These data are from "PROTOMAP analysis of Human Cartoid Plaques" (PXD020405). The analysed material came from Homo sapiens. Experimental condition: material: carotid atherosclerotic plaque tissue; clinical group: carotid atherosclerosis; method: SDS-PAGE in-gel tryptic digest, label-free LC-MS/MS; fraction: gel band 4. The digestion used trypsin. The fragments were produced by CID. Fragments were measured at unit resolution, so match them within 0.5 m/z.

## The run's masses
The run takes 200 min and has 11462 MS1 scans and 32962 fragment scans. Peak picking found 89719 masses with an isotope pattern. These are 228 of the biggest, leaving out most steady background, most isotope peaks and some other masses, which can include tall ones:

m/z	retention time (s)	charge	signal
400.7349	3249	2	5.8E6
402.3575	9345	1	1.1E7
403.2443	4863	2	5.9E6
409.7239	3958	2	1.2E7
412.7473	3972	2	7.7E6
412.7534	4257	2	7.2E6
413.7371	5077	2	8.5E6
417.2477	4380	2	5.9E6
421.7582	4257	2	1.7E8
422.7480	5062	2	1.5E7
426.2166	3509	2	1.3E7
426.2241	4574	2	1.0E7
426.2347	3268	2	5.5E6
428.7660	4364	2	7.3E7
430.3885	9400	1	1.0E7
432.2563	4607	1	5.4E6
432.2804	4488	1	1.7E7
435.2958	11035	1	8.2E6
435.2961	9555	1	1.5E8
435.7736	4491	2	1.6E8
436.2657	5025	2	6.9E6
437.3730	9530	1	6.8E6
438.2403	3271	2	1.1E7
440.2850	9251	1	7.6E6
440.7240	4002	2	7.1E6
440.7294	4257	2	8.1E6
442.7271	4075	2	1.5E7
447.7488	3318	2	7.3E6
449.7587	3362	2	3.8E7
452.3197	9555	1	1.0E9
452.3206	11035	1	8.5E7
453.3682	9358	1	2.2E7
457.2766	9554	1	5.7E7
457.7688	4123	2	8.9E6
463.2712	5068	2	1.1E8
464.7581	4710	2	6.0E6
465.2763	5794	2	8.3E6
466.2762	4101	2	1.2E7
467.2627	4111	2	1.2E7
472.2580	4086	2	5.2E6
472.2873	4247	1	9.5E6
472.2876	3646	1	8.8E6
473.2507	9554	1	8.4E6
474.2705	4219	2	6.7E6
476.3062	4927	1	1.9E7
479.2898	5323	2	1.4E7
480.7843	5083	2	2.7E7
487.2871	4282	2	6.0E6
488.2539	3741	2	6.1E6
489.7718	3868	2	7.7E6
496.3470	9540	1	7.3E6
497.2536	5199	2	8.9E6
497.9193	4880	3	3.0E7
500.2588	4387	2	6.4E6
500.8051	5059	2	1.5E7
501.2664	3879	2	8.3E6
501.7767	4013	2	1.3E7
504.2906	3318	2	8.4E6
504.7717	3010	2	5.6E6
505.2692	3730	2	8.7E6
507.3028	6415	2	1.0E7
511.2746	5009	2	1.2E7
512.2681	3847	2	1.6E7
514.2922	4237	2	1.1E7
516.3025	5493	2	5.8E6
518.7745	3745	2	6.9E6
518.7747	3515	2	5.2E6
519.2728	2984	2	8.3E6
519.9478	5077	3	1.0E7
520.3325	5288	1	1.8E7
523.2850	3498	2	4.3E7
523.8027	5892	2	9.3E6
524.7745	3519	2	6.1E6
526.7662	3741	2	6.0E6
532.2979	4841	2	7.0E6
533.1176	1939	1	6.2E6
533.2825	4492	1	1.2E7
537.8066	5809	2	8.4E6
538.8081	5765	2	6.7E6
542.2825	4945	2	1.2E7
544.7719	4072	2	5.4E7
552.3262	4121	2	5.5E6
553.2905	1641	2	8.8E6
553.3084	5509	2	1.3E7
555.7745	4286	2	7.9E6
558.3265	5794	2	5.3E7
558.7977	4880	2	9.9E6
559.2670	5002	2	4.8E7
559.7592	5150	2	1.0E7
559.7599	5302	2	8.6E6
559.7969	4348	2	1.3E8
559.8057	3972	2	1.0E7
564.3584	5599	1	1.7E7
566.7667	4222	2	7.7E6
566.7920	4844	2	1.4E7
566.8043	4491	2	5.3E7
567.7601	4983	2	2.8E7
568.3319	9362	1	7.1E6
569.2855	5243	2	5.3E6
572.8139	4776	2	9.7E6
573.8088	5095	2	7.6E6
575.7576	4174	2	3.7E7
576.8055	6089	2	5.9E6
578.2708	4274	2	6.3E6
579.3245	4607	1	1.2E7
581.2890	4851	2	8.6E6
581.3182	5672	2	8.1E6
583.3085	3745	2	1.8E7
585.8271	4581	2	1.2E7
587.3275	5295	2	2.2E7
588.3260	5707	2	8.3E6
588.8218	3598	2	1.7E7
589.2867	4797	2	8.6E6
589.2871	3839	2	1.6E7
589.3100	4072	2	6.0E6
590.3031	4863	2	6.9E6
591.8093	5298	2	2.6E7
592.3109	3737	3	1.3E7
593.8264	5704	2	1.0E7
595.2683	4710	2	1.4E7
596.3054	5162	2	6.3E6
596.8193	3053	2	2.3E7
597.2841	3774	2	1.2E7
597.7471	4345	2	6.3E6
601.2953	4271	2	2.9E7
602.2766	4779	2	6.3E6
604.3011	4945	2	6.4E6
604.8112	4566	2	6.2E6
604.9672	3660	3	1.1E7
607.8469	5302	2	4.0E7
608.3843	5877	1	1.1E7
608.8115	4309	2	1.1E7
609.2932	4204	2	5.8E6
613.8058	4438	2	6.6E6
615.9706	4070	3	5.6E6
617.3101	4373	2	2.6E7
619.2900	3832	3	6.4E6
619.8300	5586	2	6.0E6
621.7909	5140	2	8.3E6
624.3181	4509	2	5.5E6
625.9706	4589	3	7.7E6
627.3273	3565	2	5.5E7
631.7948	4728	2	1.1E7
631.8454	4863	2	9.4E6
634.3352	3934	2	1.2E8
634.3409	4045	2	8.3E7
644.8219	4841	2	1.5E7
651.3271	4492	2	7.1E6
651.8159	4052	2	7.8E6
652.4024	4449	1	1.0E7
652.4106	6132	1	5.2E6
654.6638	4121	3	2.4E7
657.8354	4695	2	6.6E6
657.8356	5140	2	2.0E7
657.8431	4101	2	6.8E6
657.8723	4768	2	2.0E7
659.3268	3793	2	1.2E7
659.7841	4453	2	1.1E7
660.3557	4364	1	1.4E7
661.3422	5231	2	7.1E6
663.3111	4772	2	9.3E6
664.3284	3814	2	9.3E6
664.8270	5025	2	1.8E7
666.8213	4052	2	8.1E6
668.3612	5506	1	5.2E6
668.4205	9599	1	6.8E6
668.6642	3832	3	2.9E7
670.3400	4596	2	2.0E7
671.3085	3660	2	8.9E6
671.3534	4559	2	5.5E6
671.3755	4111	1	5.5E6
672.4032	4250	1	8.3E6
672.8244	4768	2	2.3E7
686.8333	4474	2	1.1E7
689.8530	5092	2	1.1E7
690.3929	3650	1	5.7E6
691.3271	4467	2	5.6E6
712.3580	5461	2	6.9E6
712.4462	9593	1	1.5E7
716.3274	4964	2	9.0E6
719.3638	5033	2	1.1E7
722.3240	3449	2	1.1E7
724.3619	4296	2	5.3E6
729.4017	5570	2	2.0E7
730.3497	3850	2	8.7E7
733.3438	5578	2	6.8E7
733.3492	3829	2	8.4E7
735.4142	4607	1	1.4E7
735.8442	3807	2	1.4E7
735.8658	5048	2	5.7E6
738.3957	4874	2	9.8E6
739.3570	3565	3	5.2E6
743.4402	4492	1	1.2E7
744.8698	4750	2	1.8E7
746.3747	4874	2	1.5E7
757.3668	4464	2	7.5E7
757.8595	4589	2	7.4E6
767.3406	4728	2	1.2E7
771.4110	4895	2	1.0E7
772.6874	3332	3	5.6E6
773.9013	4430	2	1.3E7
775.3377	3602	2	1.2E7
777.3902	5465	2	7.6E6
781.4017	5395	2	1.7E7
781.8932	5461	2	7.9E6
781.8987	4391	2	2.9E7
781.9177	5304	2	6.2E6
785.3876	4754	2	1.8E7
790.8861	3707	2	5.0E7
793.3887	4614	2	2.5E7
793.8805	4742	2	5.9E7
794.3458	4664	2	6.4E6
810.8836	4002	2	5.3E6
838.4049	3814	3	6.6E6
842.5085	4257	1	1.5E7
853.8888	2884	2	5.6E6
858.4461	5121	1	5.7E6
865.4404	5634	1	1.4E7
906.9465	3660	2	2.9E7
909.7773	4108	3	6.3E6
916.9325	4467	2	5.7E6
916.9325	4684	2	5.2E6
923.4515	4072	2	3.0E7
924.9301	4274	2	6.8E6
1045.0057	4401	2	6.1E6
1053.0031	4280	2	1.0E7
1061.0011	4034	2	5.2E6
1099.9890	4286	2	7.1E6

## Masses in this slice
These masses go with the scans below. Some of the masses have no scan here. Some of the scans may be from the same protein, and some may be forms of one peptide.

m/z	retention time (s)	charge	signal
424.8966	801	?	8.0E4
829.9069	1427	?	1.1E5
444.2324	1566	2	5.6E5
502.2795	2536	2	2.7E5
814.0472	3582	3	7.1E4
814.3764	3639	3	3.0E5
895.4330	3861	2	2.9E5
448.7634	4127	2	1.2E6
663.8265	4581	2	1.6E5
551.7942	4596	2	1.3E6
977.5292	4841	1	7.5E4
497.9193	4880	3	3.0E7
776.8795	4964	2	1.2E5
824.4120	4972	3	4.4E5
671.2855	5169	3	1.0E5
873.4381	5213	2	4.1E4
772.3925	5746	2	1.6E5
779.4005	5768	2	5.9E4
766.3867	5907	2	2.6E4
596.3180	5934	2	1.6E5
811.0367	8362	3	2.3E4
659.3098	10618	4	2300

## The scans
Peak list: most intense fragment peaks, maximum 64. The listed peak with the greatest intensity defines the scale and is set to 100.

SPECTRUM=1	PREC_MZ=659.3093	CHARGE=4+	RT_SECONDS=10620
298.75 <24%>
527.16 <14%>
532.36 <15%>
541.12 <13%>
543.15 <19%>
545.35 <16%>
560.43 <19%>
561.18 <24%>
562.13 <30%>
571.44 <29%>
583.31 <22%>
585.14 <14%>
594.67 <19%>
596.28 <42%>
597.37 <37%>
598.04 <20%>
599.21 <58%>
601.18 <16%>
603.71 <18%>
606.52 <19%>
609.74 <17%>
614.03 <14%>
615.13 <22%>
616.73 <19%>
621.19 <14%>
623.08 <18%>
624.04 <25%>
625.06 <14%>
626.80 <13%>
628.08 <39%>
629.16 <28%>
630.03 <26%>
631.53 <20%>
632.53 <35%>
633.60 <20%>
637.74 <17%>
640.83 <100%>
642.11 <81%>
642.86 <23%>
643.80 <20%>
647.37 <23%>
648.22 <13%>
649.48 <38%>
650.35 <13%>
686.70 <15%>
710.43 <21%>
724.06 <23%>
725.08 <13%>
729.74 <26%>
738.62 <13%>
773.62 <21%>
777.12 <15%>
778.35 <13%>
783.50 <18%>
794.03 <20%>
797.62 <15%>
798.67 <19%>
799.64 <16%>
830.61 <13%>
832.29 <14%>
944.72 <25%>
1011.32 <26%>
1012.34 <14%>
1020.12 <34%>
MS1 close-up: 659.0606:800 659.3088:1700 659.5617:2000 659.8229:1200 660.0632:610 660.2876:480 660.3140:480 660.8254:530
Proposed peptides:
1. LLDSGEYVC(+57.02)VARNPSGDDTKM(+15.99)YK (45%)
2. GKRTQSNDTSLDSGVDMNELHSSR (15%)
More than one peptide fits the precursor and some of the fragments.
Identified fragments (best match): 585.14 y4

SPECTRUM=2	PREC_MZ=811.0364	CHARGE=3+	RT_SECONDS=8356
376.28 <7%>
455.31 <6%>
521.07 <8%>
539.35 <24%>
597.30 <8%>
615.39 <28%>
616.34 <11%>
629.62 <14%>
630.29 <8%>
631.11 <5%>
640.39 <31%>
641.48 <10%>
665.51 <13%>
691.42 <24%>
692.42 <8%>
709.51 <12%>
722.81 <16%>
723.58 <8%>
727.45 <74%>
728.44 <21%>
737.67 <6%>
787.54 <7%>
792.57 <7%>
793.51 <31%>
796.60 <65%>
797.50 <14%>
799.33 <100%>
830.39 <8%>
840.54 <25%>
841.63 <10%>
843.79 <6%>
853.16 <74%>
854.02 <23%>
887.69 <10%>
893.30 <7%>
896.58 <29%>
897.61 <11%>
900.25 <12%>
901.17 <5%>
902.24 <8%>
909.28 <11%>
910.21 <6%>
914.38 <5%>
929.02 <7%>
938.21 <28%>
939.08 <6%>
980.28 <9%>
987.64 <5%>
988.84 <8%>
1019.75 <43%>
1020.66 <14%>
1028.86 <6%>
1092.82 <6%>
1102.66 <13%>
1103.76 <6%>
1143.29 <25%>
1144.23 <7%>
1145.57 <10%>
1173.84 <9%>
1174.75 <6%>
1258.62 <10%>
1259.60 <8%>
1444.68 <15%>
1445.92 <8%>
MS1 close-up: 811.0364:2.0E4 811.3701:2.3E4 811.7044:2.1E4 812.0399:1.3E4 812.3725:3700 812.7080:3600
Proposed peptides:
1. FGSYC(+57.02)PTTC(+71.04)GIADFLSTYQTK (70%)
Source protein: Fibrinogen gamma chain (FGG, P02679), if the peptide is right
Identified fragments: 376.28 y3, 539.35 y4, 640.39 y5, 727.45 y6, 840.54 y7, 987.64 y8, 1102.66 y9, 909.28 y16(2+), 455.31 b4, 615.39 b5, 914.38 b8, 1145.57 b10, 1258.62 b11, 665.51 b12(2+), 1444.68 b13, 722.81 b13(2+), 796.60 b14(2+), 853.16 b15(2+), 896.58 b16(2+), 1092.82 b19(2+), 1143.29 b20(2+), 709.51 y6-H2O, 900.25 y16-H2O(2+), 980.28 y17-H2O(2+), 597.30 b5-H2O, 787.54 b14-H2O(2+), 887.69 b16-H2O(2+), 938.21 b17-H2O(2+), 1019.75 b18-H2O(2+), 616.34 b5 isotope, 641.48 y5 isotope, 728.44 y6 isotope, 841.63 y7 isotope, 1103.76 y9 isotope, 1259.60 b11 isotope

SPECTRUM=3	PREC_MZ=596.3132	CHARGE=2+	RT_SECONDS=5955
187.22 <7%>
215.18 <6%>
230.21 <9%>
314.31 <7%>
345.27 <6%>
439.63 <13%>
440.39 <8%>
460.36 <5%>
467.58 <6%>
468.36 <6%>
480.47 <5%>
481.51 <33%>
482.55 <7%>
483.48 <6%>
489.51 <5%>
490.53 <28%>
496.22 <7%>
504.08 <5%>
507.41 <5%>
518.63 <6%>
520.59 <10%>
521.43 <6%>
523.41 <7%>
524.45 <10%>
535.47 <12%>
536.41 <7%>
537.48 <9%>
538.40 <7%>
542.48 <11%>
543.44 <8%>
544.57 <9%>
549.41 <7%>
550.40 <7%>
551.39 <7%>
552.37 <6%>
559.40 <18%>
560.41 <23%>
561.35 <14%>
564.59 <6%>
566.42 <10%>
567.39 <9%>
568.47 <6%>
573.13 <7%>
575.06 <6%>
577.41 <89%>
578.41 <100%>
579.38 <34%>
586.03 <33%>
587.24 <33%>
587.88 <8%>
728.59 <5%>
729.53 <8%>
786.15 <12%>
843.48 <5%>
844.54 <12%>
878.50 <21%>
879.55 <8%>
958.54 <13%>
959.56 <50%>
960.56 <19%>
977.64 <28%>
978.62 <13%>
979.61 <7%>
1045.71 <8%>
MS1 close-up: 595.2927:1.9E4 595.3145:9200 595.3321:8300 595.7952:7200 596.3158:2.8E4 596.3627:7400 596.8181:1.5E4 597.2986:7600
Proposed peptides: unassigned

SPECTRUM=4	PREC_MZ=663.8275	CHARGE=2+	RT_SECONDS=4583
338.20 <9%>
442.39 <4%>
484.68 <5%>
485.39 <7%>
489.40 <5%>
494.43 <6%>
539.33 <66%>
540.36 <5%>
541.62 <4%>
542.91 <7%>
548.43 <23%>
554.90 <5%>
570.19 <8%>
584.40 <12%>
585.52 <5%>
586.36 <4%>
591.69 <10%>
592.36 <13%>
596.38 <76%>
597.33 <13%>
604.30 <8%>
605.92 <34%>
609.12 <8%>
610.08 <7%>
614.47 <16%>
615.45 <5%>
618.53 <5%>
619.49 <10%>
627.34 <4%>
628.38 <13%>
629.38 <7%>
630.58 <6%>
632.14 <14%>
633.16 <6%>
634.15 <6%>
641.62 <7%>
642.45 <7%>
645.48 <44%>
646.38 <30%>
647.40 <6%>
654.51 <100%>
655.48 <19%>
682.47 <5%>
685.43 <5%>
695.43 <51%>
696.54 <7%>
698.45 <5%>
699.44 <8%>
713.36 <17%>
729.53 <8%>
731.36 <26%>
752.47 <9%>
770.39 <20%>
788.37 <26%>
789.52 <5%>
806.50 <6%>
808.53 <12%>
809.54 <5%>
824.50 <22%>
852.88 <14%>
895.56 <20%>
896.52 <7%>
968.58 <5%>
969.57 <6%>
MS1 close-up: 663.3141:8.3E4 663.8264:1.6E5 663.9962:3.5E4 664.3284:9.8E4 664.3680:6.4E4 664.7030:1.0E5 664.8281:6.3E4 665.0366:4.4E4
Proposed peptides:
1. GMDGASIVGPP(+15.99)GPR (70%)
Source protein: Collagen alpha-1(XV) chain (COL15A1, P39059), if the peptide is right
Identified fragments: 442.39 y4, 539.33 y5, 596.38 y6, 695.43 y7, 808.53 y8, 895.56 y9, 731.36 b8, 788.37 b9, 713.36 b8-H2O, 770.39 b9-H2O, 604.30 a7, 654.51 p-H2O(2+), 540.36 y5 isotope, 597.33 y6 isotope, 696.54 y7 isotope, 789.52 b9 isotope, 809.54 y8 isotope, 896.52 y9 isotope

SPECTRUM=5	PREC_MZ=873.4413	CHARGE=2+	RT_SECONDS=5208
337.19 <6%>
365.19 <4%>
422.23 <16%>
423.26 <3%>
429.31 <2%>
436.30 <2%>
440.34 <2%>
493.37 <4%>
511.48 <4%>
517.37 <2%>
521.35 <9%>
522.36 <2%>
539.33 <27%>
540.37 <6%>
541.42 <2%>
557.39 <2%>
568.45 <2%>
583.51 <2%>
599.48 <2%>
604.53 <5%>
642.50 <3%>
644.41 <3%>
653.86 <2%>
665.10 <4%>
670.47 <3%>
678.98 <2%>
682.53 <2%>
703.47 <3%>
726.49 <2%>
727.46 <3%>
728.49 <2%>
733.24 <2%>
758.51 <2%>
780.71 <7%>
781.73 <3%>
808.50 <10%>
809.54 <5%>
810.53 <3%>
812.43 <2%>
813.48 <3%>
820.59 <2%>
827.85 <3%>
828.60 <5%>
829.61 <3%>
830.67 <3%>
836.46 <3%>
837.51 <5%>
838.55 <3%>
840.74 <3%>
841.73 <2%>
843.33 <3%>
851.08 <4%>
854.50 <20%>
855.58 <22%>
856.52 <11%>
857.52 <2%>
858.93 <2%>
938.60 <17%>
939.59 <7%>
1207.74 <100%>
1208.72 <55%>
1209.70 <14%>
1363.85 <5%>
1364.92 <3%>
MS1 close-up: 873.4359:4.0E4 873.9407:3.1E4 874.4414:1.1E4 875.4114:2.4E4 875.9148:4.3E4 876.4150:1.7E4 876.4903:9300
Proposed peptides:
1. EGPVGVPGDP(+15.99)GEAGPIGPK (35%)
Source protein: Collagen alpha-1(VI) chain (COL6A1, P12109), if the peptide is right
Identified fragments: 568.45 y6, 938.60 y10, 1207.74 y13, 604.53 y13(2+), 1363.85 y15, 682.53 y15(2+), 780.71 y17(2+), 440.34 b5, 539.33 b6, 808.50 b9, 493.37 y5-H2O, 422.23 b5-H2O, 521.35 b6-H2O, 540.37 b6 isotope, 809.54 b9 isotope, 939.59 y10 isotope, 1208.72 y13 isotope, 1364.92 y15 isotope

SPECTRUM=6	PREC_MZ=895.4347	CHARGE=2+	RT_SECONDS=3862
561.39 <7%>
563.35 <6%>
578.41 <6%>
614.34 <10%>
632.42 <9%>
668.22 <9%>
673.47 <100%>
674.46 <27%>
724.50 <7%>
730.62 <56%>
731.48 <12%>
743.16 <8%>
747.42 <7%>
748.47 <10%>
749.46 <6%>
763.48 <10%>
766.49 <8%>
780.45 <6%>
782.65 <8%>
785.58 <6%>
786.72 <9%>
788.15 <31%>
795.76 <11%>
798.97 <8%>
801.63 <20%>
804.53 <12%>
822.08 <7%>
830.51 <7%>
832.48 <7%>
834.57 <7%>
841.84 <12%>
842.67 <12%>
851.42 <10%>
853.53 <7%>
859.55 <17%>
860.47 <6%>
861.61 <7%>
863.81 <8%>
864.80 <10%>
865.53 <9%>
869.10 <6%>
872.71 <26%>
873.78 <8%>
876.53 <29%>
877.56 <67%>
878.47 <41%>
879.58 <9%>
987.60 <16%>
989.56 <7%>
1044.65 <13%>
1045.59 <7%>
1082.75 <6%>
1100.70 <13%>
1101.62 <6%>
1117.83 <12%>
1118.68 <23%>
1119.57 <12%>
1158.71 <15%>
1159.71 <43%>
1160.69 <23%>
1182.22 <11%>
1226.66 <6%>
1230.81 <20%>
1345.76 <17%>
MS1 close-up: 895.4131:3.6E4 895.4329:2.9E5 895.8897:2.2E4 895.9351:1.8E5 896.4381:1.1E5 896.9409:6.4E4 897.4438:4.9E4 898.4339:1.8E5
Proposed peptides:
1. LSSSADANGN(+0.98)AQPSSLAAK (75%)
2. LSSSADAN(+0.98)GNAQPSSLAAK (15%)
Positional isomers that this scan does not fully resolve.
Source protein: Sorbin and SH3 domain-containing protein 1 (SORBS1, Q9BX66)
Identified fragments (best match): 673.47 y7, 801.63 y8, 872.71 y9, 987.60 y10, 1044.65 y11, 1158.71 y12, 795.76 y17(2+), 561.39 b6, 632.42 b7, 989.56 b11, 614.34 b7-H2O, 785.58 b9-H2O, 674.46 y7 isotope, 873.78 y9 isotope, 1045.59 y11 isotope

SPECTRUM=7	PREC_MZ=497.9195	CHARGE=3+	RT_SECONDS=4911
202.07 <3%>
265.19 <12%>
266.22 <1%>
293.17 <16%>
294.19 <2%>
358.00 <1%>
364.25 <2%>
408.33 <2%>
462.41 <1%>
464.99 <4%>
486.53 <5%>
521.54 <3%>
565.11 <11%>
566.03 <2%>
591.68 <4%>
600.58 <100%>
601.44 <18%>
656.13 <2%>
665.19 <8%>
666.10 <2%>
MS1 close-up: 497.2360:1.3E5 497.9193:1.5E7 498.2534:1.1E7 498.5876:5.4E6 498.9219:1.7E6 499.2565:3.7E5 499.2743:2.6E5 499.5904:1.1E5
Proposed peptides:
1. YEASILTHDSSIR (99%)
Source protein: Fibrinogen gamma chain (FGG, P02679)
Identified fragments: 464.99 y8(2+), 521.54 y9(2+), 565.11 y10(2+), 600.58 y11(2+), 665.19 y12(2+), 293.17 b2, 364.25 b3, 656.13 y12-H2O(2+), 265.19 a2

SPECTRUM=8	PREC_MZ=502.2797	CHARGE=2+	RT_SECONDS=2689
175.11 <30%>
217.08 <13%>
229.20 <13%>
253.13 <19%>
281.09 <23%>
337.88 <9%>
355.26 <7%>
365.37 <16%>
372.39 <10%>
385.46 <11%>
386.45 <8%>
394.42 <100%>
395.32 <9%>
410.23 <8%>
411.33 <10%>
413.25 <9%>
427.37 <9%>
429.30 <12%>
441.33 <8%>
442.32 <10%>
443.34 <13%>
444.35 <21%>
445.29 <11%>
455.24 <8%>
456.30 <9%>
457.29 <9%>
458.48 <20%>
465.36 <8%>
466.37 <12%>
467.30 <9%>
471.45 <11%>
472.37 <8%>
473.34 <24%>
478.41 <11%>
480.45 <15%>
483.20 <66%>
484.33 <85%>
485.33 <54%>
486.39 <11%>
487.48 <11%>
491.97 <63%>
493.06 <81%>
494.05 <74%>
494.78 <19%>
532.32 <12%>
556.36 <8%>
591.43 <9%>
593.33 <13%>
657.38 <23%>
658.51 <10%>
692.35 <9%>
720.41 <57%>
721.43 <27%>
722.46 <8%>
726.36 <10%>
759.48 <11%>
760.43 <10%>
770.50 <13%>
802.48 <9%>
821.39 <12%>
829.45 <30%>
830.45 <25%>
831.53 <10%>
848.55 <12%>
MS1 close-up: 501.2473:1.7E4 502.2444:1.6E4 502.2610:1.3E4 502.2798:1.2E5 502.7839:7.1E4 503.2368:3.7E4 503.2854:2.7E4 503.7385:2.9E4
Proposed peptides:
1. GVSVKEQTR (55%)
Source protein: Advanced glycosylation end product-specific receptor (AGER, Q15109), if the peptide is right
Identified fragments: 175.11 y1, 471.45 b5, 829.45 b8, 493.06 p-H2O(2+)

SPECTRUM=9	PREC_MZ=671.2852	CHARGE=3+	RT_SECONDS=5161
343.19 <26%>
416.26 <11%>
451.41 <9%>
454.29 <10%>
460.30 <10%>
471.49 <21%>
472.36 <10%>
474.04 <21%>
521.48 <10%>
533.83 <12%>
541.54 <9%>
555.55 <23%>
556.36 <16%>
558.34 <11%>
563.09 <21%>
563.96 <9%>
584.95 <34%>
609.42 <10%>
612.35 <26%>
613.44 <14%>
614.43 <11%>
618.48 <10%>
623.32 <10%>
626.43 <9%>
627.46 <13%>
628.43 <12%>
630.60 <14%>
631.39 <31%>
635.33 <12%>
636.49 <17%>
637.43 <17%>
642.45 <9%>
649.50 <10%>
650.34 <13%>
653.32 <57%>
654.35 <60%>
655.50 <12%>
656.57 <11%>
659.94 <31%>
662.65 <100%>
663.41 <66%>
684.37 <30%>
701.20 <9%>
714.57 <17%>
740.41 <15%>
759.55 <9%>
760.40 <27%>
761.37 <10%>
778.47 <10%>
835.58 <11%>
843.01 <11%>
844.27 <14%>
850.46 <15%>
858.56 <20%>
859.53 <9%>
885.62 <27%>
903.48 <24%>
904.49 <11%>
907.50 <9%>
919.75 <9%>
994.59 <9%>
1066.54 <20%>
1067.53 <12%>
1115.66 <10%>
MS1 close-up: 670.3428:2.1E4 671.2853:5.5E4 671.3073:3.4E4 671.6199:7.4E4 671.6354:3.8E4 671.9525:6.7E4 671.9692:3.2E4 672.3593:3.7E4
Proposed peptides:
1. NNVEQVC(+57.02)C(+71.04)SFEC(+57.02)QPAR (90%)
Source protein: Collagen alpha-1(VI) chain (COL6A1, P12109)
Identified fragments: 343.19 y3, 471.49 y4, 631.39 y5, 760.40 y6, 907.50 y7, 994.59 y8, 584.95 y9(2+), 714.57 y11(2+), 778.47 y12(2+), 843.01 y13(2+), 684.37 b6, 844.27 b7, 835.58 b13(2+), 919.75 b15(2+), 454.29 y4-NH3 or y7(2+), 761.37 y6 isotope

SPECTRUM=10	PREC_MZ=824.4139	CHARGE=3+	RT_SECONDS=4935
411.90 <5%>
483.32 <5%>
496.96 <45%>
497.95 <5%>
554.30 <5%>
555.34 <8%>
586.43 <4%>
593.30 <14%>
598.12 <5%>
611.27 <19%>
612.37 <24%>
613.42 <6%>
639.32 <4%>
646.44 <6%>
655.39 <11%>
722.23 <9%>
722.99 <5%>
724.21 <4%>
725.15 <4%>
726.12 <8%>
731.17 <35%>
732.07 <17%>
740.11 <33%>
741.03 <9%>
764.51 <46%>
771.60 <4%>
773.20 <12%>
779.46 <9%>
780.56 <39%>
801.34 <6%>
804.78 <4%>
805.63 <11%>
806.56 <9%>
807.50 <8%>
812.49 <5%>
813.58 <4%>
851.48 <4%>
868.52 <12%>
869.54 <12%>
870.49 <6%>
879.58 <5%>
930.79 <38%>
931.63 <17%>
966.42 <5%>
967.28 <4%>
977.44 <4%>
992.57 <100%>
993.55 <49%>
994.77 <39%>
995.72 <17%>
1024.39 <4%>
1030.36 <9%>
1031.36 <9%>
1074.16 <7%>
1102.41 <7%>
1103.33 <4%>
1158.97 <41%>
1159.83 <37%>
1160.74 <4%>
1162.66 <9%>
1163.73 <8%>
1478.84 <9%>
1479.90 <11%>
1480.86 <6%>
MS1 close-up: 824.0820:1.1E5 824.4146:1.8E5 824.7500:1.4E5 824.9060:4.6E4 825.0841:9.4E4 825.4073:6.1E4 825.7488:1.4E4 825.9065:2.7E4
Proposed peptides: no peptide assigned

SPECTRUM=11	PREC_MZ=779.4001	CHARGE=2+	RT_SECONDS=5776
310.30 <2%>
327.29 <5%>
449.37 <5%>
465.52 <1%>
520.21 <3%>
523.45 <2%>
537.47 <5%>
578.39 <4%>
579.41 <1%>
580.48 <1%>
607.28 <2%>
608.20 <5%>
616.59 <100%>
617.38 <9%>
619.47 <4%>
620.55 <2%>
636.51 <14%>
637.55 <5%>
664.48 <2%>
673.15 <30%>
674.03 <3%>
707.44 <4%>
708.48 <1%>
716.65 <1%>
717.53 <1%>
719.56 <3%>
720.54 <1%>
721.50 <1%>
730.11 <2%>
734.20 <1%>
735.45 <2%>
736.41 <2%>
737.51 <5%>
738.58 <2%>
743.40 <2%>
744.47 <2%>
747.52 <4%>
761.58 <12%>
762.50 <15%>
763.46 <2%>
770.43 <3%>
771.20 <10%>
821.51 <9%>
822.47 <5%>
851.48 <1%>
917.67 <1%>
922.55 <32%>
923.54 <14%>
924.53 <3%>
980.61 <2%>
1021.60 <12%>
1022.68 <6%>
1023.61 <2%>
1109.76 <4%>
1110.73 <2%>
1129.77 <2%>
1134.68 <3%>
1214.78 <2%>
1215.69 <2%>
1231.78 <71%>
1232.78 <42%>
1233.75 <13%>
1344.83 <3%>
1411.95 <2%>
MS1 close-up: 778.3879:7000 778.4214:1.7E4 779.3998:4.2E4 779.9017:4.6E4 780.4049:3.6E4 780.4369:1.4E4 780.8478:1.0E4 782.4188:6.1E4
Proposed peptides:
1. VNIPLVTNEEC(+71.04)QK (75%)
Source protein: Plasma kallikrein (KLKB1, P03952), if the peptide is right
Identified fragments: 449.37 y3, 578.39 y4, 707.44 y5, 821.51 y6, 922.55 y7, 1021.60 y8, 1134.68 y9, 1231.78 y10, 616.59 y10(2+), 1344.83 y11, 673.15 y11(2+), 730.11 y12(2+), 327.29 b3, 537.47 b5, 636.51 b6, 737.51 b7, 980.61 b9, 1109.76 b10, 310.30 b3-NH3, 619.47 b6-NH3, 719.56 b7-H2O, 770.43 p-H2O(2+), 579.41 y4 isotope, 620.55 b6-NH3 isotope, 637.55 b6 isotope, 708.48 y5 isotope, 738.58 b7 isotope, 822.47 y6 isotope, 923.54 y7 isotope, 1022.68 y8 isotope, 1110.73 b10 isotope, 1232.78 y10 isotope

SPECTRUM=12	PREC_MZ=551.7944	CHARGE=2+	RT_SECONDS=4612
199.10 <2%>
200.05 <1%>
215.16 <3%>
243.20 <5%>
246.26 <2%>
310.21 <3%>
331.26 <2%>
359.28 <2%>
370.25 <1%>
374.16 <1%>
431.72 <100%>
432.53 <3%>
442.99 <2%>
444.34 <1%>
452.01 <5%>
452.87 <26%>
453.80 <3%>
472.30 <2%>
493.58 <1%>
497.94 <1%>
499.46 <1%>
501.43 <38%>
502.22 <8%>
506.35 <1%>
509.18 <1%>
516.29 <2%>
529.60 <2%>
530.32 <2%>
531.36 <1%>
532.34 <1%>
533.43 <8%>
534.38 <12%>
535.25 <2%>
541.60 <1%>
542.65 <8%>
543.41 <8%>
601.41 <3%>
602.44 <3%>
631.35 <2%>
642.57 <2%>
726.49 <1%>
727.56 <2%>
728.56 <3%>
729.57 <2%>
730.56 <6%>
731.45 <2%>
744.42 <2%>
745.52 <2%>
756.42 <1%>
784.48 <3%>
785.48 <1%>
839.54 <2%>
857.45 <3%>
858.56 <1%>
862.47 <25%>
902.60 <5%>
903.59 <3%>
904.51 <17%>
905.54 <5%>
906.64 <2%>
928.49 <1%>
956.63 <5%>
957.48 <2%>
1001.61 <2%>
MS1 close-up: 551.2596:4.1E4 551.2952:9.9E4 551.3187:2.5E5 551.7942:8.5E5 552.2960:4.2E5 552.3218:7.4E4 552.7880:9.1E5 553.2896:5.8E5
Proposed peptides:
1. TPC(+57.02)E(+14.02)EILVK (90%)
Source protein: Filamin-A (FLNA, P21333)
Identified fragments: 359.28 y3, 472.30 y4, 601.41 y5, 904.51 y7, 452.87 y7(2+), 501.43 y8(2+), 631.35 b5, 857.45 b7, 956.63 b8, 331.26 a3, 542.65 p-H2O(2+), 858.56 b7 isotope, 905.54 y7 isotope, 957.48 b8 isotope

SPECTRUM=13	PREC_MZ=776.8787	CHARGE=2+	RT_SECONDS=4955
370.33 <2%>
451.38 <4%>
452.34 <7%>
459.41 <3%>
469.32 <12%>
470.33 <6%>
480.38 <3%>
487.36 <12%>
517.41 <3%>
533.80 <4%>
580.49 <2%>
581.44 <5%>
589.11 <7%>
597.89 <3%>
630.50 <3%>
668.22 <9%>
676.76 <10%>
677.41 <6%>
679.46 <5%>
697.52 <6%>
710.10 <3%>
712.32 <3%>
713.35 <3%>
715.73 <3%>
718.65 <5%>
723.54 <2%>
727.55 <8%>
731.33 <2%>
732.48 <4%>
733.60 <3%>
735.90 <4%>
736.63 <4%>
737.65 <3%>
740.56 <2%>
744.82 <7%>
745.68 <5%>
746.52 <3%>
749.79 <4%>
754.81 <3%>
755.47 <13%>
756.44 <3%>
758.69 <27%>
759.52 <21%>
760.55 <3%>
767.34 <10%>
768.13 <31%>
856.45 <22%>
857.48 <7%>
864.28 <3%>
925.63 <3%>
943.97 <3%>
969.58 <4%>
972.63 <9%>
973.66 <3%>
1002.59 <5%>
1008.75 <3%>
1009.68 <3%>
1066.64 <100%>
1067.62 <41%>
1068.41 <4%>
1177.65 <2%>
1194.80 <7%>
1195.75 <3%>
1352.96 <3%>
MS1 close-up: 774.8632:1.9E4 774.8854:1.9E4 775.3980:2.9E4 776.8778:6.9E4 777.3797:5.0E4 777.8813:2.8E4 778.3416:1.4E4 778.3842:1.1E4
Proposed peptides:
1. VTGTQPITC(+71.04)TWM(+15.99)K (65%)
2. VTGTQPITC(+71.04)TW(+15.99)MK (25%)
Positional isomers that this scan does not fully resolve.
Source protein: Myosin light chain kinase, smooth muscle (MYLK, Q15746)
Identified fragments (best match): 480.38 y3, 581.44 y4, 755.47 y5, 856.45 y6, 969.58 y7, 1066.64 y8, 1194.80 y9, 597.89 y9(2+), 676.76 y11(2+), 727.55 y12(2+), 487.36 b5, 697.52 b7, 972.63 b9, 1177.65 y9-NH3, 668.22 y11-H2O(2+), 469.32 b5-H2O, 679.46 b7-H2O, 459.41 a5, 768.13 p-H2O(2+), 756.44 y5 isotope, 857.48 y6 isotope, 973.66 b9 isotope, 1067.62 y8 isotope, 1195.75 y9 isotope

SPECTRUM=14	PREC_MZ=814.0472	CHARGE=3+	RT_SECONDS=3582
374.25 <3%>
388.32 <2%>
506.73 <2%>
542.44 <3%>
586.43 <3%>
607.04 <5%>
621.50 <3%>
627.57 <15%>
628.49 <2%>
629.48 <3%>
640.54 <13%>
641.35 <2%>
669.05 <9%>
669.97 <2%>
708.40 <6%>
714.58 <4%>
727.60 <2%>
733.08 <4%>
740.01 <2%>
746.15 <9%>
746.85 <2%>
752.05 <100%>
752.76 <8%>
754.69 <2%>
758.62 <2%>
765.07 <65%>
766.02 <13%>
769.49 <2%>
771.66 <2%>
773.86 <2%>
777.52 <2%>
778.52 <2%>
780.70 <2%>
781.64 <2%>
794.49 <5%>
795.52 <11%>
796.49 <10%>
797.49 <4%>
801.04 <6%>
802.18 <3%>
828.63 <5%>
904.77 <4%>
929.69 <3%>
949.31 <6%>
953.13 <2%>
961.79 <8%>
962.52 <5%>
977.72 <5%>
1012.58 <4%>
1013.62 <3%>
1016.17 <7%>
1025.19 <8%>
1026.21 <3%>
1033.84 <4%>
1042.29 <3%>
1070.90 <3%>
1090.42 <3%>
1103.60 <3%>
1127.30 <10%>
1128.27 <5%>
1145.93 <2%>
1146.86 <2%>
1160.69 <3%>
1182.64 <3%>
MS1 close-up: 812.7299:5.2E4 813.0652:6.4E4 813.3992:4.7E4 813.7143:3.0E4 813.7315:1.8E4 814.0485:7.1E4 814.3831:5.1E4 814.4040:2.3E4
Proposed peptides: none found

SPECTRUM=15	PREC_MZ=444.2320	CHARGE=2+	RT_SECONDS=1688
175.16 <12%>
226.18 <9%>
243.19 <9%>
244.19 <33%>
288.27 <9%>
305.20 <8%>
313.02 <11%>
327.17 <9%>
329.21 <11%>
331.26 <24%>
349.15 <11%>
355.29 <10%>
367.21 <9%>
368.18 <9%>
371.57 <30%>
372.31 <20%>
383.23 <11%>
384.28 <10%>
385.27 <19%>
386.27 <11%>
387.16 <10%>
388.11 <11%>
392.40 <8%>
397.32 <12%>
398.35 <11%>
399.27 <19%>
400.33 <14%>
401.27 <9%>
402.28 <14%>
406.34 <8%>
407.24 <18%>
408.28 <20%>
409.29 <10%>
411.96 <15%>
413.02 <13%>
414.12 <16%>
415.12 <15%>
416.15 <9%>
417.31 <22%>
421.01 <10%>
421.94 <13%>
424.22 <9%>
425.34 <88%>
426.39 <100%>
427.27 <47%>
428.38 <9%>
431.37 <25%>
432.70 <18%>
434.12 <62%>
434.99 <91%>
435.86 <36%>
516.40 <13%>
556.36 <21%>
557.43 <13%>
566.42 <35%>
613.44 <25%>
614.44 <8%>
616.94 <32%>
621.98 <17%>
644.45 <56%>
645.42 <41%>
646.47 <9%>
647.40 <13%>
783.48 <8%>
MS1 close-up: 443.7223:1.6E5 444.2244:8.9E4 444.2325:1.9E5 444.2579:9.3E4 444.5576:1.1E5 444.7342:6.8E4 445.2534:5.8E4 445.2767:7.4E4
Proposed peptides:
1. NEQVEIR (90%)
Source protein: Complement C3 (C3, P01024)
Identified fragments: 175.16 y1, 288.27 y2, 417.31 y3, 516.40 y4, 644.45 y5, 244.19 b2, 372.31 b3, 226.18 b2-H2O, 355.29 b3-NH3, 434.99 p-H2O(2+)

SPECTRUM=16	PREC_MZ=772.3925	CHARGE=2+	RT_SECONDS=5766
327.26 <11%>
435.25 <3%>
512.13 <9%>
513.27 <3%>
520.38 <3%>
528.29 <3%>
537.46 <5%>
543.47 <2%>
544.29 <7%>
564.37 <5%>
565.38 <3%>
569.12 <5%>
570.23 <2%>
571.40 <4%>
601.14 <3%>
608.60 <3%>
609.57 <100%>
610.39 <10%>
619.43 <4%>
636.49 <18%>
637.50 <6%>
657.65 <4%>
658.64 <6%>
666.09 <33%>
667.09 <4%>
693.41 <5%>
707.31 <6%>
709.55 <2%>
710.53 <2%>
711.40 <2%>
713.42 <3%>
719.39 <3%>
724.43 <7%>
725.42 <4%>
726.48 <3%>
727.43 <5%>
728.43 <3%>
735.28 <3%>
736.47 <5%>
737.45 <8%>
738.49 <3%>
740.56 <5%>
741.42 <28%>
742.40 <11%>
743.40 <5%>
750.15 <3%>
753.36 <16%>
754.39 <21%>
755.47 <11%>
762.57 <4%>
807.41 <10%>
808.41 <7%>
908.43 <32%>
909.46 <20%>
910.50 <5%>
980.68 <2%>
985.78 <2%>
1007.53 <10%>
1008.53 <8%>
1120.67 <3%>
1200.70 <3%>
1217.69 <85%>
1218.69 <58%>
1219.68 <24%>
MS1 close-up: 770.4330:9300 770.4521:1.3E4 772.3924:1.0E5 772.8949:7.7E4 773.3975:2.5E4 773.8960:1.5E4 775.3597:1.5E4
Proposed peptides:
1. VNIPLVTNEEC(+57.02)QK (99%)
Source protein: Plasma kallikrein (KLKB1, P03952)
Identified fragments: 435.25 y3, 564.37 y4, 693.41 y5, 807.41 y6, 908.43 y7, 1007.53 y8, 1120.67 y9, 1217.69 y10, 609.57 y10(2+), 666.09 y11(2+), 327.26 b3, 537.46 b5, 636.49 b6, 737.45 b7, 980.68 b9, 1200.70 y10-NH3, 520.38 b5-NH3, 619.43 b6-NH3, 709.55 a7, 637.50 b6 isotope, 738.49 b7 isotope, 909.46 y7 isotope, 1008.53 y8 isotope, 1218.69 y10 isotope

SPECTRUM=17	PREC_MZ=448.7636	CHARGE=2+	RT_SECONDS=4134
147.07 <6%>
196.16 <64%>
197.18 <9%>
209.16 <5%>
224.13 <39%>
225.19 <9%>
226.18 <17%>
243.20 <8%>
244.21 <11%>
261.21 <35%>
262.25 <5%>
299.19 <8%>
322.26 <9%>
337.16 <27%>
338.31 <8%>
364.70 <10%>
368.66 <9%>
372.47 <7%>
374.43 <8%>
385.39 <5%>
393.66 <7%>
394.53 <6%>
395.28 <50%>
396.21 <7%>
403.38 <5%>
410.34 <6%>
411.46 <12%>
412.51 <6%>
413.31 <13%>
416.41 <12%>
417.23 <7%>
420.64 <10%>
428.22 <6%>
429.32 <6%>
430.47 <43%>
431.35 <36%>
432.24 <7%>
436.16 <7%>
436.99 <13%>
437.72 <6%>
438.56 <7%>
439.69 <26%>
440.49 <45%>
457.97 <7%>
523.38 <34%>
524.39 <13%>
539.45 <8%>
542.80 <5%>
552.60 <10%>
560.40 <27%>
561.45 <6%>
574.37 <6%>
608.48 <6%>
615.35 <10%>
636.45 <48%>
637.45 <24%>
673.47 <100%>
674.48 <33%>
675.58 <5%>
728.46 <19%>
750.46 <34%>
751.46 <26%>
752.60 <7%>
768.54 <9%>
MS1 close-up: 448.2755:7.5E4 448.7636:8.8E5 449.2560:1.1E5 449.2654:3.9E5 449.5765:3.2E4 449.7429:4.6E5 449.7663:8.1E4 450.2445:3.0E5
Proposed peptides:
1. QH(+15.99)EIILK (50%)
Source protein: YLP motif-containing protein 1 (YLPM1, P49750), if the peptide is right
Identified fragments: 147.07 y1, 615.35 y5, 768.54 y6, 411.46 b3, 750.46 b6, 243.20 y2-NH3, 439.69 p-H2O(2+)

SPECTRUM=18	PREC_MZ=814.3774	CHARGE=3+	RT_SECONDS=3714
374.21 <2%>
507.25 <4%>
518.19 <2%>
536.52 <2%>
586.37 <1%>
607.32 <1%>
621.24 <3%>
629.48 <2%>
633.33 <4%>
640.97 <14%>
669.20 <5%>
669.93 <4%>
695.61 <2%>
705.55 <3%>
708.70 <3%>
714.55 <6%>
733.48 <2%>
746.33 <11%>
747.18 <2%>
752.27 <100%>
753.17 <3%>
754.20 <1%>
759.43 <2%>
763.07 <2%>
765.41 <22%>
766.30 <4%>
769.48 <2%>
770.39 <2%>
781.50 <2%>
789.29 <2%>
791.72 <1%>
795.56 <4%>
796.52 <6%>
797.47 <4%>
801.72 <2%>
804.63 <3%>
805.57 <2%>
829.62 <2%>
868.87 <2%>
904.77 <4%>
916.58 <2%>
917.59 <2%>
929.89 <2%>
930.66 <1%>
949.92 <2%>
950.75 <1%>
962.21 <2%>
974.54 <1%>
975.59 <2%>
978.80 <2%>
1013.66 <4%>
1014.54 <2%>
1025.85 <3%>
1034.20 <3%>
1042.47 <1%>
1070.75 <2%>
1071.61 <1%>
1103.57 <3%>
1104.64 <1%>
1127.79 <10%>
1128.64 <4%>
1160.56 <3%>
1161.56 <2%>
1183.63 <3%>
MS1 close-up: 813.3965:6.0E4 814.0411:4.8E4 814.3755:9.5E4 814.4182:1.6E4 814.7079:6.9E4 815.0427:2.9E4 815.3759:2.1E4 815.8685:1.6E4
Proposed peptides:
1. ALGIQPPSC(+57.02)SREEQGASQHDDR at M+3 (55%)
Source protein: Synaptopodin (SYNPO, Q8N3V7), if the peptide is right
Identified fragments: 507.25 y9(2+), 714.55 y12(2+), 1127.79 y20(2+), 752.27 y20(3+), 746.33 b8-H2O or y20-H2O(3+)

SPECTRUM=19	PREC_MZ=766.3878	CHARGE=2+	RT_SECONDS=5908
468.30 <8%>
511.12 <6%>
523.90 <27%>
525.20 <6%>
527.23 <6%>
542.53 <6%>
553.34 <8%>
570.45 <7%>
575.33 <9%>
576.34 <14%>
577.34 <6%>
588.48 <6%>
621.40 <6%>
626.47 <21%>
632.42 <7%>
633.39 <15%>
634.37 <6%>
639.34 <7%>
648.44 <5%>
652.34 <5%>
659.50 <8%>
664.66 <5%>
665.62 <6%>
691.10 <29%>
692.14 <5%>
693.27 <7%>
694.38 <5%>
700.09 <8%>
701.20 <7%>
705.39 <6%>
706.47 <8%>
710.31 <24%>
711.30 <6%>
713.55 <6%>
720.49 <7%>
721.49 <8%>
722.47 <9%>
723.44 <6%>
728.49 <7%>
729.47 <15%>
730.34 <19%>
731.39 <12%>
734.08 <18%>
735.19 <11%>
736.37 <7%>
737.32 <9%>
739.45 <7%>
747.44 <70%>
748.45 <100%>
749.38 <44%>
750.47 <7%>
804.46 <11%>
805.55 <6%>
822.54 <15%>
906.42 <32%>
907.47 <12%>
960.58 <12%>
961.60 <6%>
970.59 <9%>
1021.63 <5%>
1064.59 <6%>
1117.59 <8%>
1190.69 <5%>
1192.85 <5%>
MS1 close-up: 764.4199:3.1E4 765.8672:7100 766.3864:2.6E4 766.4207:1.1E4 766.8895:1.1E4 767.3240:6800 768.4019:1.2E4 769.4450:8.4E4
Proposed peptides:
1. ILLQGTPVAQM(+15.99)TED (99%)
Source protein: Complement C3 (C3, P01024)
Identified fragments: 511.12 y4, 639.34 y5, 710.31 y6, 906.42 y8, 1064.59 y10, 468.30 b4, 626.47 b6, 822.54 b8, 1021.63 b10, 693.27 y6-NH3, 705.39 b7-H2O, 706.47 b7-NH3, 804.46 b8-H2O, 711.30 y6 isotope, 907.47 y8 isotope

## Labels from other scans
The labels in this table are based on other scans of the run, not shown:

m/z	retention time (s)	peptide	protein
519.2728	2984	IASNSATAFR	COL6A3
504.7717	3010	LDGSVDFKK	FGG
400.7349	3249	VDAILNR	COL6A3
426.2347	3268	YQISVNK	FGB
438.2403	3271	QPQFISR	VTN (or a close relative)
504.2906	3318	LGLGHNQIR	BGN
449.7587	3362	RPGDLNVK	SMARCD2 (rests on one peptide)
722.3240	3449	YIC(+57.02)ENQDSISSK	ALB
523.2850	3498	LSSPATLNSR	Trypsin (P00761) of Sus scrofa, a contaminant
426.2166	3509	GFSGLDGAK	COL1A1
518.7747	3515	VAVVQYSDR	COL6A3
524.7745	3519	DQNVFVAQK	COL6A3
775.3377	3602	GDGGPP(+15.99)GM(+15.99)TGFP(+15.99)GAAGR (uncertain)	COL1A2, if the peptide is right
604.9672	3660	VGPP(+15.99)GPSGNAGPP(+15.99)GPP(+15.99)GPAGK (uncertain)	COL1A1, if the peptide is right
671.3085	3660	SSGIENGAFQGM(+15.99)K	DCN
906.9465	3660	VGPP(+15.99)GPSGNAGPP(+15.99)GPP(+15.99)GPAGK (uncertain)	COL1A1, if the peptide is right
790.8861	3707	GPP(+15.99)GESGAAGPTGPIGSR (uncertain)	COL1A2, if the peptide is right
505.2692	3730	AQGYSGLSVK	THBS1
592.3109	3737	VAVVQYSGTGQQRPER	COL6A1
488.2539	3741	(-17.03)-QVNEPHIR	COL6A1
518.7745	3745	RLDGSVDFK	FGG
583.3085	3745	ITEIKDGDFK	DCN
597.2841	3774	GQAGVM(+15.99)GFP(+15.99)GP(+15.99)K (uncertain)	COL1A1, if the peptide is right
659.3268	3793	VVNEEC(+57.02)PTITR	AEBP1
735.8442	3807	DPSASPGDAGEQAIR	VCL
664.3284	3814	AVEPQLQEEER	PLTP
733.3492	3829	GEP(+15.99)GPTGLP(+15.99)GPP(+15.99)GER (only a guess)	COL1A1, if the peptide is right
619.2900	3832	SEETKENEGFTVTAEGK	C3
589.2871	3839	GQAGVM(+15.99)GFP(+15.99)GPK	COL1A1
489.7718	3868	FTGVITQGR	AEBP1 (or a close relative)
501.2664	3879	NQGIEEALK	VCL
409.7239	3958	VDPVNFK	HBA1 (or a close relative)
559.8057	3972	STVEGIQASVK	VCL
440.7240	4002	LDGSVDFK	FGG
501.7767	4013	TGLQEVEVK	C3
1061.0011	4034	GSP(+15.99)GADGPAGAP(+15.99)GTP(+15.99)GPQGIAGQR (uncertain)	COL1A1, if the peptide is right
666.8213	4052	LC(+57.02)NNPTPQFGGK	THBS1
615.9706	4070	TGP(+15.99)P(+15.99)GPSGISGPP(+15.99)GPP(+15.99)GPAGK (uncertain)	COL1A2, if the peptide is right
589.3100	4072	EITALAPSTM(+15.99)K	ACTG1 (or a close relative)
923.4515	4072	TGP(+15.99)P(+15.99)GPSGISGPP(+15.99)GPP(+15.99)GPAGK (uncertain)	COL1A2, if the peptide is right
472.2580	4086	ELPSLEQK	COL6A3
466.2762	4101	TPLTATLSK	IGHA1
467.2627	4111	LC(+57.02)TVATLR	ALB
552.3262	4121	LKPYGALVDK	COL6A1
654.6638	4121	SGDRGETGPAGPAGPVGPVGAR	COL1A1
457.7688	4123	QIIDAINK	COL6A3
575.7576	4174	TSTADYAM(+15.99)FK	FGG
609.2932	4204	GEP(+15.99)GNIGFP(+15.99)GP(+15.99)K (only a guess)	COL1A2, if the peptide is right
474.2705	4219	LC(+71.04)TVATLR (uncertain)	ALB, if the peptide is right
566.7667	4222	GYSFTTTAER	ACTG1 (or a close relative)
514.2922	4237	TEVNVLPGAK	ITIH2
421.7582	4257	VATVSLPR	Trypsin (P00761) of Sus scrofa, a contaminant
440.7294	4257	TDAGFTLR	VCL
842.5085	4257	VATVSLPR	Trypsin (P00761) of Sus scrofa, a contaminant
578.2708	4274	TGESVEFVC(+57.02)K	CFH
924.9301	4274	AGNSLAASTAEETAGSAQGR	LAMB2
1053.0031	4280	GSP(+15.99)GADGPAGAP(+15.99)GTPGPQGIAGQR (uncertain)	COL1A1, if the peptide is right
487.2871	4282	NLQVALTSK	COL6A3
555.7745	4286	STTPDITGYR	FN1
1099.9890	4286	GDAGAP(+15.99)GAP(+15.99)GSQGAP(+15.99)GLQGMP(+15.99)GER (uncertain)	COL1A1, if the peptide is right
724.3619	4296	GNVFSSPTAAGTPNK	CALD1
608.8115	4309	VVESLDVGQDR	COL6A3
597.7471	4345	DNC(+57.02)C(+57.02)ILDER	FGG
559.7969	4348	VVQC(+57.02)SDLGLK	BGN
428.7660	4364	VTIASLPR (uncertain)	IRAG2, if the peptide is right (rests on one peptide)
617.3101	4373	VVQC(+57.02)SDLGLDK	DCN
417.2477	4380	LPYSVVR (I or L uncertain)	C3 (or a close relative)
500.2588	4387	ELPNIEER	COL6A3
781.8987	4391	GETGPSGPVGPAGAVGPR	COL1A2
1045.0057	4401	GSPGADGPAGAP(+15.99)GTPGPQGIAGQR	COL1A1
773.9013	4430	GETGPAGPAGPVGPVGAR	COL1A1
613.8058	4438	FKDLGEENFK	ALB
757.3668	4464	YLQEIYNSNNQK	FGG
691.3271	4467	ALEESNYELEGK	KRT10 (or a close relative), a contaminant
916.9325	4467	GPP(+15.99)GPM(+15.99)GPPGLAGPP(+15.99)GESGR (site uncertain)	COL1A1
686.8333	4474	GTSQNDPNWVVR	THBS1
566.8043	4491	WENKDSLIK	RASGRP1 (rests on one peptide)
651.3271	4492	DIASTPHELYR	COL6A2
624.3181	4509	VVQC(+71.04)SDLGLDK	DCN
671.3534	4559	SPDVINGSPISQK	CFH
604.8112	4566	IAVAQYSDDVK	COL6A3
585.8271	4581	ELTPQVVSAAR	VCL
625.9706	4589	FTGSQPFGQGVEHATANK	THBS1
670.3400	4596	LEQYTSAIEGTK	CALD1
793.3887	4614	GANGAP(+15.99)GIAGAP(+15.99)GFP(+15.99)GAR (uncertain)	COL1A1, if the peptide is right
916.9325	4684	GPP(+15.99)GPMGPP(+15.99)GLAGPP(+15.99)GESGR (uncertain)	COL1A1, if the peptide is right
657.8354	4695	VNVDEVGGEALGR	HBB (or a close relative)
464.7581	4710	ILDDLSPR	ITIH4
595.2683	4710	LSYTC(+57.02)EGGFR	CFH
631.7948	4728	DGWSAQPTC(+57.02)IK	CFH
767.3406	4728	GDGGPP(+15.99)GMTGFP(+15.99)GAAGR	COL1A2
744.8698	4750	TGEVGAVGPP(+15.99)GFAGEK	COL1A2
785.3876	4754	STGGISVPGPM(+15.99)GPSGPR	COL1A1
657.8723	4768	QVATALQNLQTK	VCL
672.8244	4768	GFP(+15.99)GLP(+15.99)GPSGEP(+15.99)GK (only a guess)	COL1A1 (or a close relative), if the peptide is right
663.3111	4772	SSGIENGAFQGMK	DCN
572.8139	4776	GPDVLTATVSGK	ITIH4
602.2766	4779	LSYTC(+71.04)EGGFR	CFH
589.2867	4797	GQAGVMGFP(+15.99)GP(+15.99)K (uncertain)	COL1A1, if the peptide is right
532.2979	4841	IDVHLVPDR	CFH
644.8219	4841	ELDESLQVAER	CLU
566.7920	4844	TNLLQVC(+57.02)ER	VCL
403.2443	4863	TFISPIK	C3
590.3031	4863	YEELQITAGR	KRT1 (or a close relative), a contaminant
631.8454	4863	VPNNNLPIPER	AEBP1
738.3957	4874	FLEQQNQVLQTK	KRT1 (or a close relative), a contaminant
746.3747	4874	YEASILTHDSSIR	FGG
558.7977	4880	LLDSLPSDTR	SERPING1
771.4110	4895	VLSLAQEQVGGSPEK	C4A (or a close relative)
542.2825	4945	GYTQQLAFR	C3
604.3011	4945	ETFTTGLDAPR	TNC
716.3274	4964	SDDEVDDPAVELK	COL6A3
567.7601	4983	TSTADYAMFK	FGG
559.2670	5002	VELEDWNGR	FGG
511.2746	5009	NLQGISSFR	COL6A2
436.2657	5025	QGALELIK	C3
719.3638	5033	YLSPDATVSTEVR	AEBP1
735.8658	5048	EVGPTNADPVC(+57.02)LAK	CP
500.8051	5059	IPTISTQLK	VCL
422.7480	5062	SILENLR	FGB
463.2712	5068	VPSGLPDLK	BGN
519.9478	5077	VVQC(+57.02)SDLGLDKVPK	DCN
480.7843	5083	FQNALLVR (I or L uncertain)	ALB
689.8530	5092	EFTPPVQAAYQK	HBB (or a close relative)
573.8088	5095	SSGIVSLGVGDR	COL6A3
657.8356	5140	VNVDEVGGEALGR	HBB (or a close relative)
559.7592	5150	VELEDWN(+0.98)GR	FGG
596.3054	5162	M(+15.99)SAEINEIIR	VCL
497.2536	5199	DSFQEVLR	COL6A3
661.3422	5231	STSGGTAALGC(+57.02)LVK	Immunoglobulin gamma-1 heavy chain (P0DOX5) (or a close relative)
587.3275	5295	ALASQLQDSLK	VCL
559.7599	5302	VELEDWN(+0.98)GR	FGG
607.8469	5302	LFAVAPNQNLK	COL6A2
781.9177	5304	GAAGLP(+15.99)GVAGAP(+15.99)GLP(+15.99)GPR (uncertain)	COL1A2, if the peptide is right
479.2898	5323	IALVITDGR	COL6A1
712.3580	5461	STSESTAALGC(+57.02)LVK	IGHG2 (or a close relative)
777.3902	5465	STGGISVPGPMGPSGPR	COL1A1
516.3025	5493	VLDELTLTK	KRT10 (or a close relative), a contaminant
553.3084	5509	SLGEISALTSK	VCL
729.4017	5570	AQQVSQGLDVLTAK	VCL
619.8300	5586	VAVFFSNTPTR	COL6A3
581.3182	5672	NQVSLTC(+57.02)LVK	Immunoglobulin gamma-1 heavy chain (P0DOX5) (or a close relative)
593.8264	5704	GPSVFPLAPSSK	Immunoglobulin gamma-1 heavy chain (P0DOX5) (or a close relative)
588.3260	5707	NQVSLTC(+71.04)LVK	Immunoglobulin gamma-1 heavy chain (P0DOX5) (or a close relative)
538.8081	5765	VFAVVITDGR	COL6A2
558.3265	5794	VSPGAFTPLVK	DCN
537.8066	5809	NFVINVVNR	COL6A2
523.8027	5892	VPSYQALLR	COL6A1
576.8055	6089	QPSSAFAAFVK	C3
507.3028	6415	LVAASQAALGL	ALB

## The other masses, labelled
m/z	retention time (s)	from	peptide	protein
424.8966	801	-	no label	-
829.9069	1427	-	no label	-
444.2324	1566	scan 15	NEQVEIR	C3
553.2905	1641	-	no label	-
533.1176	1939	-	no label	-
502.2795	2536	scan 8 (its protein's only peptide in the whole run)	GVSVKEQTR (uncertain)	AGER, if the peptide is right (rests on one peptide)
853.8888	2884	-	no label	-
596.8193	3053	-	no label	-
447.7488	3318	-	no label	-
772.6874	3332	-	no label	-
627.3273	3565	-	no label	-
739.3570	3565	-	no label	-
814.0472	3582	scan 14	no label	-
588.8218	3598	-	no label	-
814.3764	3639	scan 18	ALGIQPPSC(+57.02)SREEQGASQHDDR at M+3 (uncertain)	SYNPO, if the peptide is right
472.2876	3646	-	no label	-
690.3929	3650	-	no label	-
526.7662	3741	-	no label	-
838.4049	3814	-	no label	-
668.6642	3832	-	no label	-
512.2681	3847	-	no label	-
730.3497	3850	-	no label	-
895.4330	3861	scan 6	LSSSADANGN(+0.98)AQPSSLAAK (site uncertain)	SORBS1
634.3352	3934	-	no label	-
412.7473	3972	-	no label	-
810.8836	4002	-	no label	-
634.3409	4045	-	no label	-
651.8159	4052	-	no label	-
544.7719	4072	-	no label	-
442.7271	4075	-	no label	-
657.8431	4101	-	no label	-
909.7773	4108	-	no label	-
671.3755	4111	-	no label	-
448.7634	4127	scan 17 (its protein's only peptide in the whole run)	QH(+15.99)EIILK (uncertain)	YLPM1, if the peptide is right (rests on one peptide)
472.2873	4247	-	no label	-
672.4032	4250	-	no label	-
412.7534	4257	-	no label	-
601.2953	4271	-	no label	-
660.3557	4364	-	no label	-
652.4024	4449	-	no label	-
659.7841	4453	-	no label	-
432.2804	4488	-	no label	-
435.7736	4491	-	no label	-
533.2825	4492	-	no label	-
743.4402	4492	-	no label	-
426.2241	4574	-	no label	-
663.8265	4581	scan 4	GMDGASIVGPP(+15.99)GPR (uncertain)	COL15A1, if the peptide is right
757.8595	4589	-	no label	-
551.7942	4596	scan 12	TPC(+57.02)E(+14.02)EILVK	FLNA
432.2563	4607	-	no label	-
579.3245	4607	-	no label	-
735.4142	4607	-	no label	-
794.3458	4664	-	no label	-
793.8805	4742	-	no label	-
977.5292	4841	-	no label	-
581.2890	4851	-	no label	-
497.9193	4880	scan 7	YEASILTHDSSIR	FGG
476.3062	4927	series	probably a PEG-type polymer or detergent, in a series with steps of C2H4O	-
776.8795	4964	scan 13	VTGTQPITC(+71.04)TWM(+15.99)K (site uncertain)	MYLK
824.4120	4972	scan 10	no label	-
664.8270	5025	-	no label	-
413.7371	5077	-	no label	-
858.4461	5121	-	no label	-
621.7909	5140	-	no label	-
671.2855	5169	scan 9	NNVEQVC(+57.02)C(+71.04)SFEC(+57.02)QPAR	COL6A1
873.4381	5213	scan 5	EGPVGVPGDP(+15.99)GEAGPIGPK (only a guess)	COL6A1, if the peptide is right
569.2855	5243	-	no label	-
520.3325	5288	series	probably a PEG-type polymer or detergent, in a series with steps of C2H4O	-
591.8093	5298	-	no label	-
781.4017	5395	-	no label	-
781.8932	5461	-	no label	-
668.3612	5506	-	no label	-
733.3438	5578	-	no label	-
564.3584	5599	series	probably a PEG-type polymer or detergent, in a series with steps of C2H4O	-
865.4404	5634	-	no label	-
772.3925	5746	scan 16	VNIPLVTNEEC(+57.02)QK	KLKB1
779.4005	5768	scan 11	VNIPLVTNEEC(+71.04)QK (uncertain)	KLKB1, if the peptide is right
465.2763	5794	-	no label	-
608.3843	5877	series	probably a PEG-type polymer or detergent, in a series with steps of C2H4O	-
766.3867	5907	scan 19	ILLQGTPVAQM(+15.99)TED	C3
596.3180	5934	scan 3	no label	-
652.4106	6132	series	probably a PEG-type polymer or detergent, in a series with steps of C2H4O	-
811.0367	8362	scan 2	FGSYC(+57.02)PTTC(+71.04)GIADFLSTYQTK (uncertain)	FGG, if the peptide is right
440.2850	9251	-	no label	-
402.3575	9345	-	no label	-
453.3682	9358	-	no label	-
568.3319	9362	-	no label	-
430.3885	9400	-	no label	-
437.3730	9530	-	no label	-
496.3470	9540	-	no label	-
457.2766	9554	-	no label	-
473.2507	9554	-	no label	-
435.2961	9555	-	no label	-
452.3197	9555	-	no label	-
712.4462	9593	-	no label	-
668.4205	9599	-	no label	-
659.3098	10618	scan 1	LLDSGEYVC(+57.02)VARNPSGDDTKM(+15.99)YK (only a guess)	-
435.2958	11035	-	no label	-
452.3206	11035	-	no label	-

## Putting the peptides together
- Scans 15 and 19: 2 peptides of Complement C3 (C3, P01024). These scans cover residues 842-848 and 980-993 of its 1663 residues.